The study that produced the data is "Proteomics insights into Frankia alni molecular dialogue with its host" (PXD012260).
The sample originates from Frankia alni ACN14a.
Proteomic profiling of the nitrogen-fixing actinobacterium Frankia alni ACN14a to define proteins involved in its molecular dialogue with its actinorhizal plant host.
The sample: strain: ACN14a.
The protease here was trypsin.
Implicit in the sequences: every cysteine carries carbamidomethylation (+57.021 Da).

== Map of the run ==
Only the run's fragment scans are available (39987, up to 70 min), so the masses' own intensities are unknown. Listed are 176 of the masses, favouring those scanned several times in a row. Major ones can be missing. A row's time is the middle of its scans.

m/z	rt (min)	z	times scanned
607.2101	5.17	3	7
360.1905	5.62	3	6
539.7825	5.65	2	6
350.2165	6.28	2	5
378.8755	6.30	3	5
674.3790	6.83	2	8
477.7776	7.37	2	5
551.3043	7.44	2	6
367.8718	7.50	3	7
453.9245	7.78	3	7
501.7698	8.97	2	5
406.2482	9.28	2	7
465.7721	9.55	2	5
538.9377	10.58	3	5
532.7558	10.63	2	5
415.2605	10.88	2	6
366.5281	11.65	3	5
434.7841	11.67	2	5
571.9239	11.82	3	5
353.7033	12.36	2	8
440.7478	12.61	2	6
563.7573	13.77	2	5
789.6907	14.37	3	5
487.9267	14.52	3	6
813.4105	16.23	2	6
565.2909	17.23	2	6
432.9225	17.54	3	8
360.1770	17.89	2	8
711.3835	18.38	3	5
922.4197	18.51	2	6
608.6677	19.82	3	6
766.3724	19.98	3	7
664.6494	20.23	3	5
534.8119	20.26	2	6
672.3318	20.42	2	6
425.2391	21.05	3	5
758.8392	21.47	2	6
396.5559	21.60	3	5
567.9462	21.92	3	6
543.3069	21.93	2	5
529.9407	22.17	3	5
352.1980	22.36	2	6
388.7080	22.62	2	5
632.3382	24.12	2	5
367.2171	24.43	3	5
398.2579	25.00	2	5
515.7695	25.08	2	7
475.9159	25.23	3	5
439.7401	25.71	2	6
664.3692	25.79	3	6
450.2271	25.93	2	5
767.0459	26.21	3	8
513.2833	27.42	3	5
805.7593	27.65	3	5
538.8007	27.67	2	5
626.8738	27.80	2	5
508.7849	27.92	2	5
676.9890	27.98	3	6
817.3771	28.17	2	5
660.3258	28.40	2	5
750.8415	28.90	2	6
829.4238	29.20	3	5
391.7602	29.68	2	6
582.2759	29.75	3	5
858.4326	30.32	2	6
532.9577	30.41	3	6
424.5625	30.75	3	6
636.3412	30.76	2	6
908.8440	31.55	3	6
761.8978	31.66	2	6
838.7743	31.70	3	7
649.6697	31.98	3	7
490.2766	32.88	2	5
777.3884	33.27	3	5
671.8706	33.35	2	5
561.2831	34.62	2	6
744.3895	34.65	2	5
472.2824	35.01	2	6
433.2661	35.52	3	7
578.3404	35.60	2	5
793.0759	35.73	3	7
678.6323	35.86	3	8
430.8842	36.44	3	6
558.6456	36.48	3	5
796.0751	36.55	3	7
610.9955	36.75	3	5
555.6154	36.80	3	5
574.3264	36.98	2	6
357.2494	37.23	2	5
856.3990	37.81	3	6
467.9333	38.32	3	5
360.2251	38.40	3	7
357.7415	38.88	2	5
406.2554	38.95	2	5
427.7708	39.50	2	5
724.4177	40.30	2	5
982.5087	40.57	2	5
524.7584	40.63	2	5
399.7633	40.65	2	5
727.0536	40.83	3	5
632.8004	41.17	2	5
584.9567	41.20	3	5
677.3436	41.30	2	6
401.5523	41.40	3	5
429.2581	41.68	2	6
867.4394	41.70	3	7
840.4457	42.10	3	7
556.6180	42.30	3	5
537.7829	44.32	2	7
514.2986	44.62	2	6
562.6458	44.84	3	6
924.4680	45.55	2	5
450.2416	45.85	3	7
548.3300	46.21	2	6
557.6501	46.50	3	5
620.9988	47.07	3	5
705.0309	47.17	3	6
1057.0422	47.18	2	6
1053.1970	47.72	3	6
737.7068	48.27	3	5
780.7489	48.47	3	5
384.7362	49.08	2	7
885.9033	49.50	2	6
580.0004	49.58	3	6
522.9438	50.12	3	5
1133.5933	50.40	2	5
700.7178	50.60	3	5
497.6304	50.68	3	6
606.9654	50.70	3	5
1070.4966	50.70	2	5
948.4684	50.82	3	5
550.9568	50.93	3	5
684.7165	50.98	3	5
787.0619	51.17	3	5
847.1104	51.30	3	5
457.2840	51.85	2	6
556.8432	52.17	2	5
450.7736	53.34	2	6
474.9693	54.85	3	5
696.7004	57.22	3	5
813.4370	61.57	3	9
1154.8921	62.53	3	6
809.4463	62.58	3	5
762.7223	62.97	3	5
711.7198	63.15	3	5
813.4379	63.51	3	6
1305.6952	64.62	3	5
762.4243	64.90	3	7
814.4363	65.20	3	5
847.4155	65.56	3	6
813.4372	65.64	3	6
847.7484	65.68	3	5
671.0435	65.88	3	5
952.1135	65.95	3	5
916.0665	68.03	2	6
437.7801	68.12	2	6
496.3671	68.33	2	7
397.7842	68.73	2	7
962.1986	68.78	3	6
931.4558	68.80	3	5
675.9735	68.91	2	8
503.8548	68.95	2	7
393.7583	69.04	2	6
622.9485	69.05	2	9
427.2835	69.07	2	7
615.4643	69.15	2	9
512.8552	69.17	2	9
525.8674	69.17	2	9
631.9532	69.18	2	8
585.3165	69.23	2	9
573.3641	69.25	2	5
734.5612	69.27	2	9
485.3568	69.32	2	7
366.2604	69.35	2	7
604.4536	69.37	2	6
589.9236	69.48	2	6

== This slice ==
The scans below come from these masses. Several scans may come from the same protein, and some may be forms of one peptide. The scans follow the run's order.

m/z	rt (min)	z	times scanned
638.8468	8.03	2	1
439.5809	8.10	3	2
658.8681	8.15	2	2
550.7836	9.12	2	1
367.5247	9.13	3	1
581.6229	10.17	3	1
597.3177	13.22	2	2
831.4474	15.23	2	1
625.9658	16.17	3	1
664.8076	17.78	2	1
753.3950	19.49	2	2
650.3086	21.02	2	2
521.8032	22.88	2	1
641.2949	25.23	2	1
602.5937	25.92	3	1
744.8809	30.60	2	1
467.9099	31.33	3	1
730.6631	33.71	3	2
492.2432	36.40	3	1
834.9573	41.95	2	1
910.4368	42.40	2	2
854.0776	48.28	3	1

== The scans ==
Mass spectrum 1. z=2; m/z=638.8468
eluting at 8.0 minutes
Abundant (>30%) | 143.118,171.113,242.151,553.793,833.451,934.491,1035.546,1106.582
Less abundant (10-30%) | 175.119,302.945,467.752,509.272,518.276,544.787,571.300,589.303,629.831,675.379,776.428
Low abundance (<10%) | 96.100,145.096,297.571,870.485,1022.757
Likeliest peptide: VAATTGTATEKAR
Probability: 99%
Alternative assignments: nothing close
Source protein: DUF3618 domain-containing protein (FRAAL0499, Q0RTC7)
Explained peaks: b2 = 171.113; y8 = 833.451; y9 = 934.491; y10 = 1035.546; b3 = 242.151; y11 = 1106.582; a2 = 143.118; y11++ = 553.793; y9++ = 467.752; y6 = 675.379; y10++ = 518.276; y7 = 776.428; y1 = 175.119; y11-H2O++ = 544.787; y10-H2O++ = 509.272

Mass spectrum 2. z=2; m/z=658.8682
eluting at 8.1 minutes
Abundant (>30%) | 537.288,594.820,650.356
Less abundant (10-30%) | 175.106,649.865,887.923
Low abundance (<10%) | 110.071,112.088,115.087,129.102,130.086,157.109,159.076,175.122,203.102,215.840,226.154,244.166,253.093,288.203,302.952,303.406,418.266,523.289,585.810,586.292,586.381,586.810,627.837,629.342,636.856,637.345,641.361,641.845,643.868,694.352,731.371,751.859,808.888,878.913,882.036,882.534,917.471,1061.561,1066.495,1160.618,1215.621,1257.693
Likeliest peptide: RVSSATESVRPK
Probability: 99%
Alternative assignments: nothing close
Source protein: DUF3618 domain-containing protein (FRAAL0499, Q0RTC7)
Explained peaks: prec-NH3++ = 650.356; b10++ = 537.288; prec-H2O++ = 649.865; y1-NH3 = 130.086; b7 = 731.371; y2 = 244.166; y11 = 1160.618; y1-H2O = 129.102; imm R-NH3 = 112.088; y10 = 1061.561; int SA = 159.076; b11++ = 585.810; b9 = 917.471; y2-H2O = 226.154

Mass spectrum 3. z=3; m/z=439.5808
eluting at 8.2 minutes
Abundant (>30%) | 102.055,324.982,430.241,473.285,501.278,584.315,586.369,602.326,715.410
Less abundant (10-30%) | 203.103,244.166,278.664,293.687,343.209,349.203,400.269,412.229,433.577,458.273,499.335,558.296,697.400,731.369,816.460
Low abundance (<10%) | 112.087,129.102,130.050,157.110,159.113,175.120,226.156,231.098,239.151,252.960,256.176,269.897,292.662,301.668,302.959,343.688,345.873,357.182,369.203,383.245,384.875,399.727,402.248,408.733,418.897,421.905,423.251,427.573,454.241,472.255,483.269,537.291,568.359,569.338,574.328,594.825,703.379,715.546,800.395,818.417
The same neutral mass as scan 2, at another charge and at about the same time. Shared peaks include scan 2's b7, b10++ and y2.
Likeliest peptide: RVSSATESVRPK
Probability: 99%
Alternative assignments: nothing close
Source protein: DUF3618 domain-containing protein (FRAAL0499, Q0RTC7)
Explained peaks: y5 = 586.369; b5 = 501.278; y6 = 715.410; b4 = 430.241; imm E = 102.055; a5 = 473.285; b6-H2O = 584.315; b6 = 602.326; y4 = 499.335; y6-H2O++ = 349.203; y7 = 816.460; y3 = 400.269; y6-H2O = 697.400; b4-H2O = 412.229; b3 = 343.209; b7 = 731.369; y5++ = 293.687; int TE-CO = 203.103; prec-H2O+++ = 433.577; y2 = 244.166; b6-H2O++ = 292.662; a6 = 574.328; b7-H2O++ = 357.182; a4 = 402.248; int TE = 231.098; b6++ = 301.668; int ESVR = 472.255; y1-H2O = 129.102; b2 = 256.176; y5-NH3 = 569.338; b2-NH3 = 239.151; imm R-NH3 = 112.087; y7++ = 408.733; y7-H2O++ = 399.727; b5-H2O = 483.269; y5-H2O = 568.359; y2-H2O = 226.156; b10++ = 537.291; a7 = 703.379; y3-NH3 = 383.245; b8-H2O = 800.395

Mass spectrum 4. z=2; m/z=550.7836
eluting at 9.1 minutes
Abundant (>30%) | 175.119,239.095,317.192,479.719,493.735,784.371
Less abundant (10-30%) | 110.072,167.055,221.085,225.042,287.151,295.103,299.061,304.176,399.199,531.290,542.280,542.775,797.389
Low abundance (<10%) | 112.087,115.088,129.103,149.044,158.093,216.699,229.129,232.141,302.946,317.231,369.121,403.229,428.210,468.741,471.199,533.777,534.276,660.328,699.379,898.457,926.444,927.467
Likeliest peptide: FRHEVDAAR
Probability: 99%
Alternative assignments: nothing close
Source protein: non-specific serine/threonine protein kinase (FRAAL4415, Q0RHH0)
Explained peaks: y1 = 175.119; y3 = 317.192; b6 = 784.371; b2-NH3 = 287.151; y7++ = 399.199; y7 = 797.389; imm H = 110.072; b2 = 304.176; y5 = 531.290; b8 = 926.444; y6 = 660.328; y1-NH3 = 158.093; imm R-NH3 = 112.087; b7++ = 428.210; a8 = 898.457; y8-NH3++ = 468.741; y2-NH3 = 229.129

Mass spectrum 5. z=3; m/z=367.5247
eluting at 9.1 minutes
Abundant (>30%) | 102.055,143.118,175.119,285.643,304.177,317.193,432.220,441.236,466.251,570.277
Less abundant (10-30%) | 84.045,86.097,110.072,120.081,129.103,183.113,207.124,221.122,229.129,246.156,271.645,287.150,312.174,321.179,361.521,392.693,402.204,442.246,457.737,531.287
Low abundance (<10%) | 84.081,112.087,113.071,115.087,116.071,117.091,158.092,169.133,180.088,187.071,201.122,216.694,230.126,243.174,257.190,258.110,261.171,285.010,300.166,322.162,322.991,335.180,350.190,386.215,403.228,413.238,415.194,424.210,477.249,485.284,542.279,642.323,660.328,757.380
Same neutral mass as scan 4, in a different charge state and at about the same time. The peaks in common include scan 4's b2, y1, y3, y5 and y6.
Likeliest peptide: FRHEVDAAR
Probability: 99%
Alternative assignments: nothing close
Source protein: non-specific serine/threonine protein kinase (FRAAL4415, Q0RHH0)
Explained peaks: y4 = 432.220; y3 = 317.193; imm E = 102.055; y1 = 175.119; b3 = 441.236; b4++ = 285.643; b4 = 570.277; b2 = 304.177; imm F = 120.081; imm H = 110.072; y5 = 531.287; b3++ = 221.122; b2-NH3 = 287.150; imm E-H2O = 84.045; y2 = 246.156; prec-H2O+++ = 361.521; b6++ = 392.693; y2-NH3 = 229.129; y1-NH3 = 158.092; b5++ = 335.180; imm R-NH3 = 112.087; int DA = 187.071; y6 = 660.328; b3-NH3 = 424.210; y8++ = 477.249; a3 = 413.238; y6-H2O = 642.323; y3-NH3 = 300.166; int DAA = 258.110; y4-NH3 = 415.194

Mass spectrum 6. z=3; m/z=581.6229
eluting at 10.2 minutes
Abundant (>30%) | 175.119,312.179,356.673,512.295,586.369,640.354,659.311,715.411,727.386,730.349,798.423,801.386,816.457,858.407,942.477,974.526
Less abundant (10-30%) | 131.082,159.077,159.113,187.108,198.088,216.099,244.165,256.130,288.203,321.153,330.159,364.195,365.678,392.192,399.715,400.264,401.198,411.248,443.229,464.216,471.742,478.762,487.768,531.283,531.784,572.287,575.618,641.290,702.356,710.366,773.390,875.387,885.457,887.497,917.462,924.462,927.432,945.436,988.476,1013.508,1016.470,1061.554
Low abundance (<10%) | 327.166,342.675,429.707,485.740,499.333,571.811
Likeliest peptide: ARDTAGSAAGSASQTVHR
Probability: 99%
Alternative assignments: nothing close
Source protein: DUF3618 domain-containing protein (FRAAL0499, Q0RTC7)
Explained peaks: y6 = 727.386; b8 = 730.349; y9 = 942.477; y4 = 512.295; y7 = 798.423; b7 = 659.311; b8-H2O++ = 356.673; y1 = 175.119; b9 = 801.386; y5 = 640.354; b10 = 858.407; y2 = 312.179; y8 = 885.457; b8++ = 365.678; y10 = 1013.508; a8 = 702.356; b7-H2O++ = 321.153; int SQ-H2O = 198.088; b11-H2O = 927.432; b9++ = 401.198; y3 = 411.248; y6++ = 364.195; int SQ = 216.099; y9++ = 471.742; b11 = 945.436; y7++ = 399.715; int SA = 159.077; b11-H2O++ = 464.216; y8++ = 443.229; prec-H2O+++ = 575.618; y6-NH3 = 710.366; a9 = 773.390; int SA-CO = 131.082; b9-H2O++ = 392.192; b12 = 1016.470; a12 = 988.476; b7++ = 330.159; y9-H2O = 924.462; b10++ = 429.707
Apparently also in the isolation window: VSSATESVRPK/2 at m/z 580.82, with b2 = 187.108; y2 = 244.165; y3 = 400.264; y4 = 499.333; y5 = 586.369; y6 = 715.411; y7 = 816.457; y8 = 887.497; y9 = 974.526; y10 = 1061.554

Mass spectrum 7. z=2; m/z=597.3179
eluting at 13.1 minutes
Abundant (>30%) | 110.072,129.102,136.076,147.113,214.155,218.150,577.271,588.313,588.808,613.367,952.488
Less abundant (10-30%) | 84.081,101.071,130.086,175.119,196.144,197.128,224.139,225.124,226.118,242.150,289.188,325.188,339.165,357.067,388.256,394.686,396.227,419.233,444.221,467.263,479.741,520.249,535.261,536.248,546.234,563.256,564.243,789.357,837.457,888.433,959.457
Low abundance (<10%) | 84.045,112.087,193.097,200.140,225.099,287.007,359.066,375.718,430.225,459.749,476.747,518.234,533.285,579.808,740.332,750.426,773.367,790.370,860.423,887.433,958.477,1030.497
Likeliest peptide: QLDSHPQVAAK
Probability: 99%
Alternative assignments: nothing close
Source protein: DUF3618 domain-containing protein (FRAAL0499, Q0RTC7)
Explained peaks: y6 = 613.367; prec-NH3++ = 588.808; y1-H2O = 129.102; prec-H2O++ = 588.313; y1 = 147.113; a2 = 214.155; y2 = 218.150; imm H = 110.072; y9 = 952.488; y3 = 289.188; y1-NH3 = 130.086; b5-NH3 = 564.243; b9-NH3 = 959.457; imm K-NH3 = 84.081; b8-H2O++ = 444.221; b7-NH3 = 789.357; int PQV = 325.188; int PQVA = 396.227; b7-H2O++ = 394.686; b3-H2O = 339.165; b2-NH3 = 225.124; int PQ = 226.118; y4 = 388.256; y8++ = 419.233; b9-H2O++ = 479.741; a1 = 101.071; b2 = 242.150; y8 = 837.457; b5-H2O = 563.256; b2-H2O = 224.139; int PQVAA = 467.263; b10-NH3 = 1030.497; int SH = 225.099; imm Q-NH3 = 84.045; y2-H2O = 200.140; y9++ = 476.747; b9-H2O = 958.477; b8-H2O = 887.433; y10++ = 533.285; y7 = 750.426; y7++ = 375.718

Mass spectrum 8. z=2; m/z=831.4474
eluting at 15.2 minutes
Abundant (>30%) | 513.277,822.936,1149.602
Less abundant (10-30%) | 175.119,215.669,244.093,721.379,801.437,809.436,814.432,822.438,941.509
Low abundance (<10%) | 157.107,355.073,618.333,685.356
Likeliest peptide: RQLDAHPQVAATAQR
Probability: 60%
Alternative assignments: other [40%]
Source protein: DUF3618 domain-containing protein (FRAAL0499, Q0RTC7), if the peptide is right
Explained peaks: prec-NH3++ = 822.936; b4 = 513.277; y11 = 1149.602; prec-H2O++ = 822.438; y1 = 175.119; y9 = 941.509; b6 = 721.379; y1-H2O = 157.107

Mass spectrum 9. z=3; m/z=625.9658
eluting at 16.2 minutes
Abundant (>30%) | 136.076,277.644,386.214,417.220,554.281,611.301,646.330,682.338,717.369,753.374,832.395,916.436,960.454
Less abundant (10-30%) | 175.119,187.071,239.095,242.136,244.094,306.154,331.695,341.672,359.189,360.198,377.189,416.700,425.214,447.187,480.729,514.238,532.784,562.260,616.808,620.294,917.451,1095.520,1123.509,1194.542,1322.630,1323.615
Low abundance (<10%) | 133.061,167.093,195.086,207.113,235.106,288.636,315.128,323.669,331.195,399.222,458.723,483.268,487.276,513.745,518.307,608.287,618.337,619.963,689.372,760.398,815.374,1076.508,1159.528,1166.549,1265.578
Likeliest peptide: RGTAPYADQYAAGHGGAGR
Probability: 99%
Alternative assignments: nothing close
Source protein: non-specific serine/threonine protein kinase (FRAAL4415, Q0RHH0)
Explained peaks: imm Y = 136.076; y9 = 753.374; y8 = 682.338; y7 = 611.301; b9 = 960.454; b8 = 832.395; y5 = 417.220; b6 = 646.330; b4 = 386.214; b7 = 717.369; y6++ = 277.644; y10 = 916.436; y6 = 554.281; y8++ = 341.672; y9++ = 377.189; b7++ = 359.189; y1 = 175.119; b8++ = 416.700; y7++ = 306.154; int DQ = 244.094; int AD = 187.071; prec-NH3+++ = 620.294; y11-NH3++ = 514.238; b9++ = 480.729; b5++ = 242.136; int PYAD = 447.187; y4 = 360.198; b10++ = 562.260; b10 = 1123.509; b11 = 1194.542; a10 = 1095.520; y10++ = 458.723; int GH = 195.086; a7 = 689.372; int GH-CO = 167.093; b5 = 483.268; a6 = 618.337; prec-H2O+++ = 619.963; b12 = 1265.578; int YA = 235.106; b8-NH3 = 815.374; int ADQ = 315.128; b6++ = 323.669; int YA-CO = 207.113; y12 = 1159.528

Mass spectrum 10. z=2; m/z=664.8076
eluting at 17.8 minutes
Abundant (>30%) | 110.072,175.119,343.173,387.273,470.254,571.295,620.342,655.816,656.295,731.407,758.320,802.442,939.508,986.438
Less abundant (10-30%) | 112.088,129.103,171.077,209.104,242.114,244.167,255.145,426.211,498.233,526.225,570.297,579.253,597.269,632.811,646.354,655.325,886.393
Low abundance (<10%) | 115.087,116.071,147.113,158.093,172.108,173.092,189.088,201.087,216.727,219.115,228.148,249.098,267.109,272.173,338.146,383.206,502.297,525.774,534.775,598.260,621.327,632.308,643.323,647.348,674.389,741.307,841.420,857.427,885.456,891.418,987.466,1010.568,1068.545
Likeliest peptide: RADGGWDGAPGGGR
Probability: 90%
Alternative assignments: nothing close
Source protein: non-specific serine/threonine protein kinase (FRAAL4415, Q0RHH0)
Explained peaks: y7 = 571.295; y1 = 175.119; prec-NH3++ = 656.295; b7 = 758.320; b3 = 343.173; y11 = 986.438; b9 = 886.393; imm R-NH3 = 112.088; y5-NH3 = 426.211; y1-NH3 = 158.093; b7-NH3 = 741.307; b2 = 228.148
Apparently also in the isolation window: STAEHAGTADLVR/2 at m/z 664.33, with b2 = 189.088; y3 = 387.273; y4 = 502.297; b5 = 526.225; y7 = 731.407; y8 = 802.442; y9 = 939.508; y10 = 1068.545

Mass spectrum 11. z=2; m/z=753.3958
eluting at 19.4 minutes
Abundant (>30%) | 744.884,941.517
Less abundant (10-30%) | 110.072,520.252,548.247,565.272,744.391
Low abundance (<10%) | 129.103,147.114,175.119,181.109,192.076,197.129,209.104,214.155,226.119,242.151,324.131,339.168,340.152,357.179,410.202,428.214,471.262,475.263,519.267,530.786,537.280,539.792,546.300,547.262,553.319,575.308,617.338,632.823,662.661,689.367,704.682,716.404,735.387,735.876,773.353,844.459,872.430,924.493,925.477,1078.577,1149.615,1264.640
Likeliest peptide: QLDAHPQVAATAQR
Probability: 99%
Alternative assignments: nothing close
Source protein: DUF3618 domain-containing protein (FRAAL0499, Q0RTC7)
Explained peaks: y9 = 941.517; prec-NH3++ = 744.884; prec-H2O++ = 744.391; imm H = 110.072; b5-NH3 = 548.247; b5 = 565.272; y1 = 175.119; y6 = 617.338; y10++ = 539.792; y10 = 1078.577; y9++ = 471.262; b5-H2O = 547.262; a5 = 537.280; int AH = 209.104; y10-H2O++ = 530.786; y8 = 844.459; b4-H2O = 410.202; y12 = 1264.640; y7 = 716.404; b3-H2O = 339.168; y11++ = 575.308; y12++ = 632.823; a2 = 214.155; b4 = 428.214; y11 = 1149.615; b3-NH3 = 340.152; int AH-CO = 181.109; b3 = 357.179; y5 = 546.300; int DAH = 324.131; y9-NH3 = 924.493; int PQ = 226.119; y4 = 475.263; b2 = 242.151; y13++ = 689.367; b8-NH3 = 872.430; b7-NH3 = 773.353

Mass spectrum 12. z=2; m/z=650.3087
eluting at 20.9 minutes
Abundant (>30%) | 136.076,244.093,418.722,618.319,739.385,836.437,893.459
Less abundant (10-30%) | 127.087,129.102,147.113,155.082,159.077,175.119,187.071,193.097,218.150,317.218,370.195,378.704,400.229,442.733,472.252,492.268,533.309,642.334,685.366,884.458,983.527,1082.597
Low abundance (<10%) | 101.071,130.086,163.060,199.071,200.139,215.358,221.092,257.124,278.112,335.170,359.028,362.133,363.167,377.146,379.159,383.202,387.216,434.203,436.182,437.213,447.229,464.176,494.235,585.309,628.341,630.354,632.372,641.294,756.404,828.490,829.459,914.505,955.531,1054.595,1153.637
Likeliest peptide: DAGYGPPGGQPQR
Probability: 99%
Alternative assignments: nothing close
Source protein: non-specific serine/threonine protein kinase (FRAAL4415, Q0RHH0)
Explained peaks: y8++ = 418.722; y9 = 893.459; y7 = 739.385; y8 = 836.437; imm Y = 136.076; b3 = 244.093; b2 = 187.071; y3 = 400.229; y7++ = 370.195; int GP-CO = 127.087; int GP = 155.082; y6 = 642.334; int GY-CO = 193.097; a2 = 159.077; y1 = 175.119; y9++ = 447.229; imm Q = 101.071; int GY = 221.092; b5 = 464.176; int PPGGQ = 437.213; y5 = 585.309; a5 = 436.182; y3-NH3 = 383.202; int GYG = 278.112
Apparently also in the isolation window: RVTDGVGAQVVAK/2 at m/z 650.37, with y1 = 147.113; y2 = 218.150; y3 = 317.218; b4 = 472.252; b6 = 628.341; b7 = 685.366; b8 = 756.404; y9 = 828.490; b9 = 884.458; b10 = 983.527; b11 = 1082.597; b12 = 1153.637

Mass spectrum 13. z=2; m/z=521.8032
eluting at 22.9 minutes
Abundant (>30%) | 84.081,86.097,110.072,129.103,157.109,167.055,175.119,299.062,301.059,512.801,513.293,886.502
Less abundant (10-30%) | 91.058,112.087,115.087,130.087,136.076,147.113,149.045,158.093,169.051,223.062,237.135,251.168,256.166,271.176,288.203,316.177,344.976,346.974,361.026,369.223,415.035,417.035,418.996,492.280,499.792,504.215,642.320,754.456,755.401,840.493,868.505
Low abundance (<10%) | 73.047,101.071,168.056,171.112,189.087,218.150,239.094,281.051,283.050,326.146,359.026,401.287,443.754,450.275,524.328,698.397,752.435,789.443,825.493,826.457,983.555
Likeliest peptide: RPTASELLR
Probability: 99%
Alternative assignments: nothing close
Source protein: non-specific serine/threonine protein kinase (FRAAL4415, Q0RHH0)
Explained peaks: y1 = 175.119; prec-NH3++ = 513.293; imm L/I = 86.097; y8 = 886.502; prec-H2O++ = 512.801; y1-H2O = 157.109; b6 = 642.320; imm R-NH3 = 112.087; b7 = 755.401; y2 = 288.203; y2-NH3 = 271.176; b2-NH3 = 237.135; y1-NH3 = 158.093; y8++ = 443.754; y3 = 401.287; y7 = 789.443

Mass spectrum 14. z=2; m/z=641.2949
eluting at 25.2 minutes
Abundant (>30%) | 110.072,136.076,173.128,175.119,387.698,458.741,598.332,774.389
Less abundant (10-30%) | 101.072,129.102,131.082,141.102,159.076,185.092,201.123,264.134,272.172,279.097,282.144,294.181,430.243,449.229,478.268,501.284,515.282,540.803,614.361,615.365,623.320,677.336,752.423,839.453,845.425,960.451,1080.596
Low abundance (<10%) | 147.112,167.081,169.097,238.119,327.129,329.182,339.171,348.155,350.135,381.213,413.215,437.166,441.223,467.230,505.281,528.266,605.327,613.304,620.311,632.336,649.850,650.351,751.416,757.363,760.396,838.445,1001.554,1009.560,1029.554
Likeliest peptide: SAYDAPPAYGNR
Probability: 99%
Alternative assignments: nothing close
Source protein: non-specific serine/threonine protein kinase (FRAAL4415, Q0RHH0)
Explained peaks: y7 = 774.389; imm Y = 136.076; y7++ = 387.698; y1 = 175.119; y6 = 677.336; y8 = 845.425; b2 = 159.076; a2 = 131.082; y9 = 960.451; y7-NH3 = 757.363; b4 = 437.166; int AYD = 350.135; y6++ = 339.171

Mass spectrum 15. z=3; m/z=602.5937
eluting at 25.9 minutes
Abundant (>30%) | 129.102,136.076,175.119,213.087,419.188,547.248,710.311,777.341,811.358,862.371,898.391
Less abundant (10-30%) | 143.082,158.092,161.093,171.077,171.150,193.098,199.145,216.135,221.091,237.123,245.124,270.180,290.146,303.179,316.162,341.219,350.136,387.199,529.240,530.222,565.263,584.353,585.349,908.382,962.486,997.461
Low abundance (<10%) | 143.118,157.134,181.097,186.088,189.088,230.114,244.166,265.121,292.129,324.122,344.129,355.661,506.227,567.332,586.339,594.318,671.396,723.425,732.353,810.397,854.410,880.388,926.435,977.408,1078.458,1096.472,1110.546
Likeliest peptide: SKGYEPDMSTYQEDR
Probability: 98%
Alternative assignments: nothing close
Source protein: non-specific serine/threonine protein kinase (FRAAL4415, Q0RHH0)
Explained peaks: y1 = 175.119; y4 = 547.248; y5 = 710.311; imm Y = 136.076; b7 = 777.341; y6 = 811.358; y7 = 898.391; int PD = 213.087; y3 = 419.188; b5 = 565.263; y2 = 290.146; y4-NH3 = 530.222; int GY-CO = 193.098; b8 = 908.382; b2 = 216.135; y1-NH3 = 158.092; int GY = 221.091; int ST-CO = 161.093; y4-H2O = 529.240; int ST-H2O = 171.077; int GYE = 350.136; int ST = 189.088; y5++ = 355.661; y4-H2O++ = 265.121; b9-H2O = 977.408; b10-H2O = 1078.458; int PDM = 344.129; int YQ = 292.129; y7-H2O = 880.388; b10 = 1096.472

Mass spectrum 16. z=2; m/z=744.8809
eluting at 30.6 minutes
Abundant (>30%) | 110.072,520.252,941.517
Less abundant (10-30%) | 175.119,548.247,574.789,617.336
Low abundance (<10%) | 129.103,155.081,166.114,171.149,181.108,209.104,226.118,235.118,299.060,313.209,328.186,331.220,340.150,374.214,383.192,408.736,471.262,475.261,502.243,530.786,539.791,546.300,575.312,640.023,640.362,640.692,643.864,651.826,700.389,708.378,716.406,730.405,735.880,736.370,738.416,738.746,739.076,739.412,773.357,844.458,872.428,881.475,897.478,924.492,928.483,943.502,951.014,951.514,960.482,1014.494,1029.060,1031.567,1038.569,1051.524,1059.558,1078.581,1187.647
Relative to scan 11, this peptide measures about 17.03 Da lighter. Recurring here: scan 11's y6, y7, y8, y9, y9++, y10, y10++ and y11++. Shifted by that mass: that scan's b3 to 340.150, b5 to 548.247.
Likeliest peptide: (pyro)-QLDAHPQVAATAQR
Probability: 99%
Alternative assignments: nothing close
Source protein: DUF3618 domain-containing protein (FRAAL0499, Q0RTC7)
Explained peaks: y9 = 941.517; imm H = 110.072; a5 = 520.252; b5 = 548.247; y1 = 175.119; y6 = 617.336; y7 = 716.406; y8 = 844.458; int AH = 209.104; y10++ = 539.791; y9++ = 471.262; y10-H2O++ = 530.786; y11++ = 575.312; b3 = 340.150; y5 = 546.300; prec-NH3++ = 736.370; int AH-CO = 181.108; y9-NH3 = 924.492; b7 = 773.357; b8 = 872.428; int PQ = 226.118; prec-H2O++ = 735.880; int HP = 235.118; b10 = 1014.494; y10 = 1078.581; y4 = 475.261; y3 = 374.214

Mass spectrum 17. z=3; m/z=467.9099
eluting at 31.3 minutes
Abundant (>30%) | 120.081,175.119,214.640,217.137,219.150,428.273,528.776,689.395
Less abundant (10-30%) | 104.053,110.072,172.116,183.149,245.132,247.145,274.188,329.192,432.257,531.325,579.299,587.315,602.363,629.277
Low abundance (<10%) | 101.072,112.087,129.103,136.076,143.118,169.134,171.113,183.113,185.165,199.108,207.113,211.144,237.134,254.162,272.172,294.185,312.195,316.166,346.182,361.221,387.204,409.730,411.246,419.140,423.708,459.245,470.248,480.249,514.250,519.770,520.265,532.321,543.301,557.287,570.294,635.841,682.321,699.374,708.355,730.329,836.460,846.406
Likeliest peptide: MLTPLTSDDPRR
Probability: 99%
Alternative assignments: nothing close
Source protein: non-specific serine/threonine protein kinase (FRAAL4415, Q0RHH0)
Explained peaks: y3++ = 214.640; a2 = 217.137; y9++ = 528.776; y3 = 428.273; y1 = 175.119; y10++ = 579.299; b2 = 245.132; imm M = 104.053; int PLTSDD = 629.277; int PL-CO = 183.149; y8++ = 480.249; int TP-CO = 171.113; y4 = 543.301; y7++ = 423.708; y3-NH3 = 411.246; int LTP = 312.195; int PL = 211.144; b3 = 346.182; y11++ = 635.841; int PR = 254.162; y7 = 846.406; int PLTSD = 514.250; y10-H2O++ = 570.294; imm R-NH3 = 112.087; int TSDD = 419.140; int TP = 199.108; y9-H2O++ = 519.770; y9-NH3++ = 520.265
Apparently also in the isolation window: VFSAVAVSR/2 at m/z 468.27, with b2 = 247.145; y3 = 361.221; y4 = 432.257; y5 = 531.325; y6 = 602.363; y7 = 689.395; y8 = 836.460

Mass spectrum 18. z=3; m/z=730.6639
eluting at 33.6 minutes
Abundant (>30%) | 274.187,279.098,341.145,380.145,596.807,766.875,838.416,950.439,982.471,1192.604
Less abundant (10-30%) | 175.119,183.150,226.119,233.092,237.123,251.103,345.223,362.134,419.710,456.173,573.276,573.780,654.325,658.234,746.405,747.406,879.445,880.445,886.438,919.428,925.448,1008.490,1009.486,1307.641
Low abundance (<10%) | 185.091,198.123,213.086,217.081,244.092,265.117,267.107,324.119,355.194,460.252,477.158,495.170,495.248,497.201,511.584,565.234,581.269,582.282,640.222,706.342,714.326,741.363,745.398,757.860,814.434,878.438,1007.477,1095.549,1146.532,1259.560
Likeliest peptide: YDTYDPQDPIGSPSGHADVR
Probability: 99%
Alternative assignments: nothing close
Source protein: non-specific serine/threonine protein kinase (FRAAL4415, Q0RHH0)
Explained peaks: y2 = 274.187; int DPQ = 341.145; y8 = 838.416; y12 = 1192.604; b2 = 279.098; y10 = 982.471; b3 = 380.145; y15++ = 766.875; y12++ = 596.807; int PQ = 226.119; b3-H2O = 362.134; y1 = 175.119; int TY-CO = 237.123; a2 = 251.103; int DPQD = 456.173; y13 = 1307.641; y9 = 925.448; y8++ = 419.710; b5 = 658.234; y11 = 1095.549; y7 = 741.363; int DT = 217.081; int TY = 265.117; int DTYD = 495.170; int PSGHAD = 565.234; int SP = 185.091; b5-H2O = 640.222; int QD = 244.092; int DP = 213.086; y4 = 460.252; int PQ-CO = 198.123

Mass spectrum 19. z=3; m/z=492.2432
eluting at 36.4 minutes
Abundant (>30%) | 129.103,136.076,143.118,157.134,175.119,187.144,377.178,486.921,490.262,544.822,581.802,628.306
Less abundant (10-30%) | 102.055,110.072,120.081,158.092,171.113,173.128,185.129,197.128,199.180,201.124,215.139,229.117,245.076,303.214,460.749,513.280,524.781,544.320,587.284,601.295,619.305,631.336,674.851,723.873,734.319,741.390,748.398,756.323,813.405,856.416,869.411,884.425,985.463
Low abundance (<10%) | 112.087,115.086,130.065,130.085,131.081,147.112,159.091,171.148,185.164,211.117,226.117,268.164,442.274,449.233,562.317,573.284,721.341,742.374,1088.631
Likeliest peptide: ARLGDDLDELSDR
Probability: 99%
Alternative assignments: nothing close
Source protein: DUF3618 domain-containing protein (FRAAL0499, Q0RTC7)
Explained peaks: b6 = 628.306; y1 = 175.119; y3 = 377.178; y4 = 490.262; b8 = 856.416; y5 = 619.305; b7 = 741.390; b5 = 513.280; imm E = 102.055; b9 = 985.463; y5-H2O = 601.295; y1-NH3 = 158.092; b2-NH3 = 211.117; imm R-NH3 = 112.087

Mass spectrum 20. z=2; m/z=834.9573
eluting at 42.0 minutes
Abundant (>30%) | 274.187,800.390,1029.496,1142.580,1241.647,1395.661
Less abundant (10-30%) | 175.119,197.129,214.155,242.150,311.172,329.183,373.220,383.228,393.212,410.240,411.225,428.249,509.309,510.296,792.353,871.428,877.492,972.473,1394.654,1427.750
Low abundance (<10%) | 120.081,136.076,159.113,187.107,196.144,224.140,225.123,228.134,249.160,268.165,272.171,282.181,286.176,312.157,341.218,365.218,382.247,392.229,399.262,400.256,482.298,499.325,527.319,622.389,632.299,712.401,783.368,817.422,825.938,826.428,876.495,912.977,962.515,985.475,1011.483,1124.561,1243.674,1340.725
Likeliest peptide: QLSVVIGTAPASGDTPR
Probability: 90%
Alternative assignments: nothing close
Source protein: non-specific serine/threonine protein kinase (FRAAL4415, Q0RHH0)
Explained peaks: y11 = 1029.496; y12 = 1142.580; y8 = 800.390; y13 = 1241.647; b4-H2O = 410.240; y3 = 373.220; b2 = 242.150; a2 = 214.155; b4-NH3 = 411.225; y9 = 871.428; y1 = 175.119; y10 = 972.473; b3-H2O = 311.172; y15 = 1427.750; b3 = 329.183; b5-NH3 = 510.296; b5-H2O = 509.309; b4 = 428.249; b5 = 527.319; y14 = 1340.725; prec-H2O++ = 825.938; y2 = 272.171; int SVV = 286.176; int LSVV = 399.262; y11-H2O = 1011.483; a5 = 499.325; int SVV-H2O = 268.165; b2-H2O = 224.140; int SV = 187.107; y12-H2O = 1124.561; b3-NH3 = 312.157; a4 = 400.256; y6 = 632.299; b6-H2O = 622.389; int SV-CO = 159.113; b2-NH3 = 225.123; y8-NH3 = 783.368

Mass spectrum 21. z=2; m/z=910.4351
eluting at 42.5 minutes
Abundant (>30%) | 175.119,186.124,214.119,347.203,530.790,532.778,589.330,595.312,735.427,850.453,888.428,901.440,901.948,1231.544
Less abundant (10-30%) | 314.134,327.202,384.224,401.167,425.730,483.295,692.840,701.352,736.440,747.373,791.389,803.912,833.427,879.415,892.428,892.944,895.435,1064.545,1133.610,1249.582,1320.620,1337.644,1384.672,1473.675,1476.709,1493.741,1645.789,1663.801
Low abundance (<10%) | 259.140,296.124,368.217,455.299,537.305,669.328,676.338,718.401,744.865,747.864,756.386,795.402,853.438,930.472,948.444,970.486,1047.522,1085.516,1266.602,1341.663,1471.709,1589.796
Likeliest peptide: (ac)-TSTSPDEIRSDIEATR
Probability: 99%
Alternative assignments: nothing close
Source protein: DUF3618 domain-containing protein (FRAAL0499, Q0RTC7)
Explained peaks: prec-H2O++ isotope = 901.948; y10++ = 595.312; prec-H2O++ = 901.440; y5 = 589.330; y1 = 175.119; b11 = 1231.544; y9++ = 530.790; y3 = 347.203; y12-NH3 = 1384.672; b13 = 1473.675; b4-H2O = 401.167; b3-H2O = 314.134; y12++ = 701.352; y7 = 791.389; y12-NH3++ = 692.840; y8-NH3 = 930.472; y2-NH3 = 259.140; y13++ = 744.865; y13-NH3 = 1471.709

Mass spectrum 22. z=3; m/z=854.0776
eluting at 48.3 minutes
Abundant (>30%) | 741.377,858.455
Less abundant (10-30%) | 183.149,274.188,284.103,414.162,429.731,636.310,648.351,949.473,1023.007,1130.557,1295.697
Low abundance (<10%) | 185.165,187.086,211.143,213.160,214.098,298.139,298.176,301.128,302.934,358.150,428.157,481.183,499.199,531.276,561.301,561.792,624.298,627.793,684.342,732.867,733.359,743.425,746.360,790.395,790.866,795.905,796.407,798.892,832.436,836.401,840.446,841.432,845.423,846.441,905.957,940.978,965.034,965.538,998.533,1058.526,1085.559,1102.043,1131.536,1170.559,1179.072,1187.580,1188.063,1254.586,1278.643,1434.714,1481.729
Likeliest peptide: WNGSAFSTLDPIPSNDPNATGSRR
Probability: 90%
Alternative assignments: nothing close
Source protein: non-specific serine/threonine protein kinase (FRAAL4415, Q0RHH0)
Explained peaks: y14++ = 741.377; y8 = 858.455; y8++ = 429.731; y12++ = 636.310; int PSND = 414.162; y22++ = 1130.557; y18++ = 949.473; int PI-CO = 183.149; y19++ = 1023.007; b2-NH3 = 284.103; int PIPSND = 624.298; y20++ = 1058.526; y23++ = 1187.580; int PI = 211.143; y17++ = 905.957; b2 = 301.128; y14-NH3++ = 732.867; y21++ = 1102.043; int IPS = 298.176; y12-NH3 = 1254.586; y13-NH3++ = 684.342; y15++ = 798.892; b4-NH3 = 428.157; b5-NH3 = 499.199; y8-NH3 = 841.432; y12-NH3++ = 627.793; b3 = 358.150; y23-NH3++ = 1179.072; y8-H2O = 840.446
Apparently also in the isolation window: AEPIPLSPQEEQLVR/2 at m/z 853.46, with y2 = 274.188; b3 = 298.139; y8 = 998.533; y9 = 1085.559; y11 = 1295.697

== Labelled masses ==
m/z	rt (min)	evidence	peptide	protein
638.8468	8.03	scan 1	VAATTGTATEKAR	DUF3618 domain-containing protein (Q0RTC7)
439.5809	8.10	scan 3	RVSSATESVRPK	DUF3618 domain-containing protein (Q0RTC7)
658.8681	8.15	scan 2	RVSSATESVRPK	DUF3618 domain-containing protein (Q0RTC7)
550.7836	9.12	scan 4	FRHEVDAAR	non-specific serine/threonine protein kinase (Q0RHH0)
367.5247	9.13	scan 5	FRHEVDAAR	non-specific serine/threonine protein kinase (Q0RHH0)
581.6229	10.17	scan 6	ARDTAGSAAGSASQTVHR	DUF3618 domain-containing protein (Q0RTC7)
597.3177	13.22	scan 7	QLDSHPQVAAK	DUF3618 domain-containing protein (Q0RTC7)
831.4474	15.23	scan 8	RQLDAHPQVAATAQR (uncertain)	DUF3618 domain-containing protein (Q0RTC7), if the peptide is right
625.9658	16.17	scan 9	RGTAPYADQYAAGHGGAGR	non-specific serine/threonine protein kinase (Q0RHH0)
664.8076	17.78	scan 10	RADGGWDGAPGGGR	non-specific serine/threonine protein kinase (Q0RHH0)
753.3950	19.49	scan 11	QLDAHPQVAATAQR	DUF3618 domain-containing protein (Q0RTC7)
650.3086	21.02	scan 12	DAGYGPPGGQPQR	non-specific serine/threonine protein kinase (Q0RHH0)
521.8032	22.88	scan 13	RPTASELLR	non-specific serine/threonine protein kinase (Q0RHH0)
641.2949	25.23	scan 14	SAYDAPPAYGNR	non-specific serine/threonine protein kinase (Q0RHH0)
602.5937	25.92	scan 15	SKGYEPDMSTYQEDR	non-specific serine/threonine protein kinase (Q0RHH0)
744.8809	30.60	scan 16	(pyro)-QLDAHPQVAATAQR	DUF3618 domain-containing protein (Q0RTC7)
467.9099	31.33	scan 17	MLTPLTSDDPRR	non-specific serine/threonine protein kinase (Q0RHH0)
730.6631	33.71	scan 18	YDTYDPQDPIGSPSGHADVR	non-specific serine/threonine protein kinase (Q0RHH0)
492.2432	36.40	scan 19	ARLGDDLDELSDR	DUF3618 domain-containing protein (Q0RTC7)
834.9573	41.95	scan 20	QLSVVIGTAPASGDTPR	non-specific serine/threonine protein kinase (Q0RHH0)
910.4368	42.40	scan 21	(ac)-TSTSPDEIRSDIEATR	DUF3618 domain-containing protein (Q0RTC7)
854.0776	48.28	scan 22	WNGSAFSTLDPIPSNDPNATGSRR	non-specific serine/threonine protein kinase (Q0RHH0)

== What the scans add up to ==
- Scans 1, 2, 3, 6, 7, 11, 16, 19 and 21: 7 peptides of DUF3618 domain-containing protein (FRAAL0499, Q0RTC7). These scans cover residues 2-30, 47-71 and 84-126 of its 181 residues. Scan 8 may belong here too.
- Scans 4, 5, 9, 10, 12, 13, 14, 15, 17, 18, 20 and 22: 11 peptides of non-specific serine/threonine protein kinase (FRAAL4415, Q0RHH0). These scans cover residues 1-12, 60-68, 254-262, 305-317, 332-343, 403-435, 540-571, 609-628 and 631-654 of its 654 residues.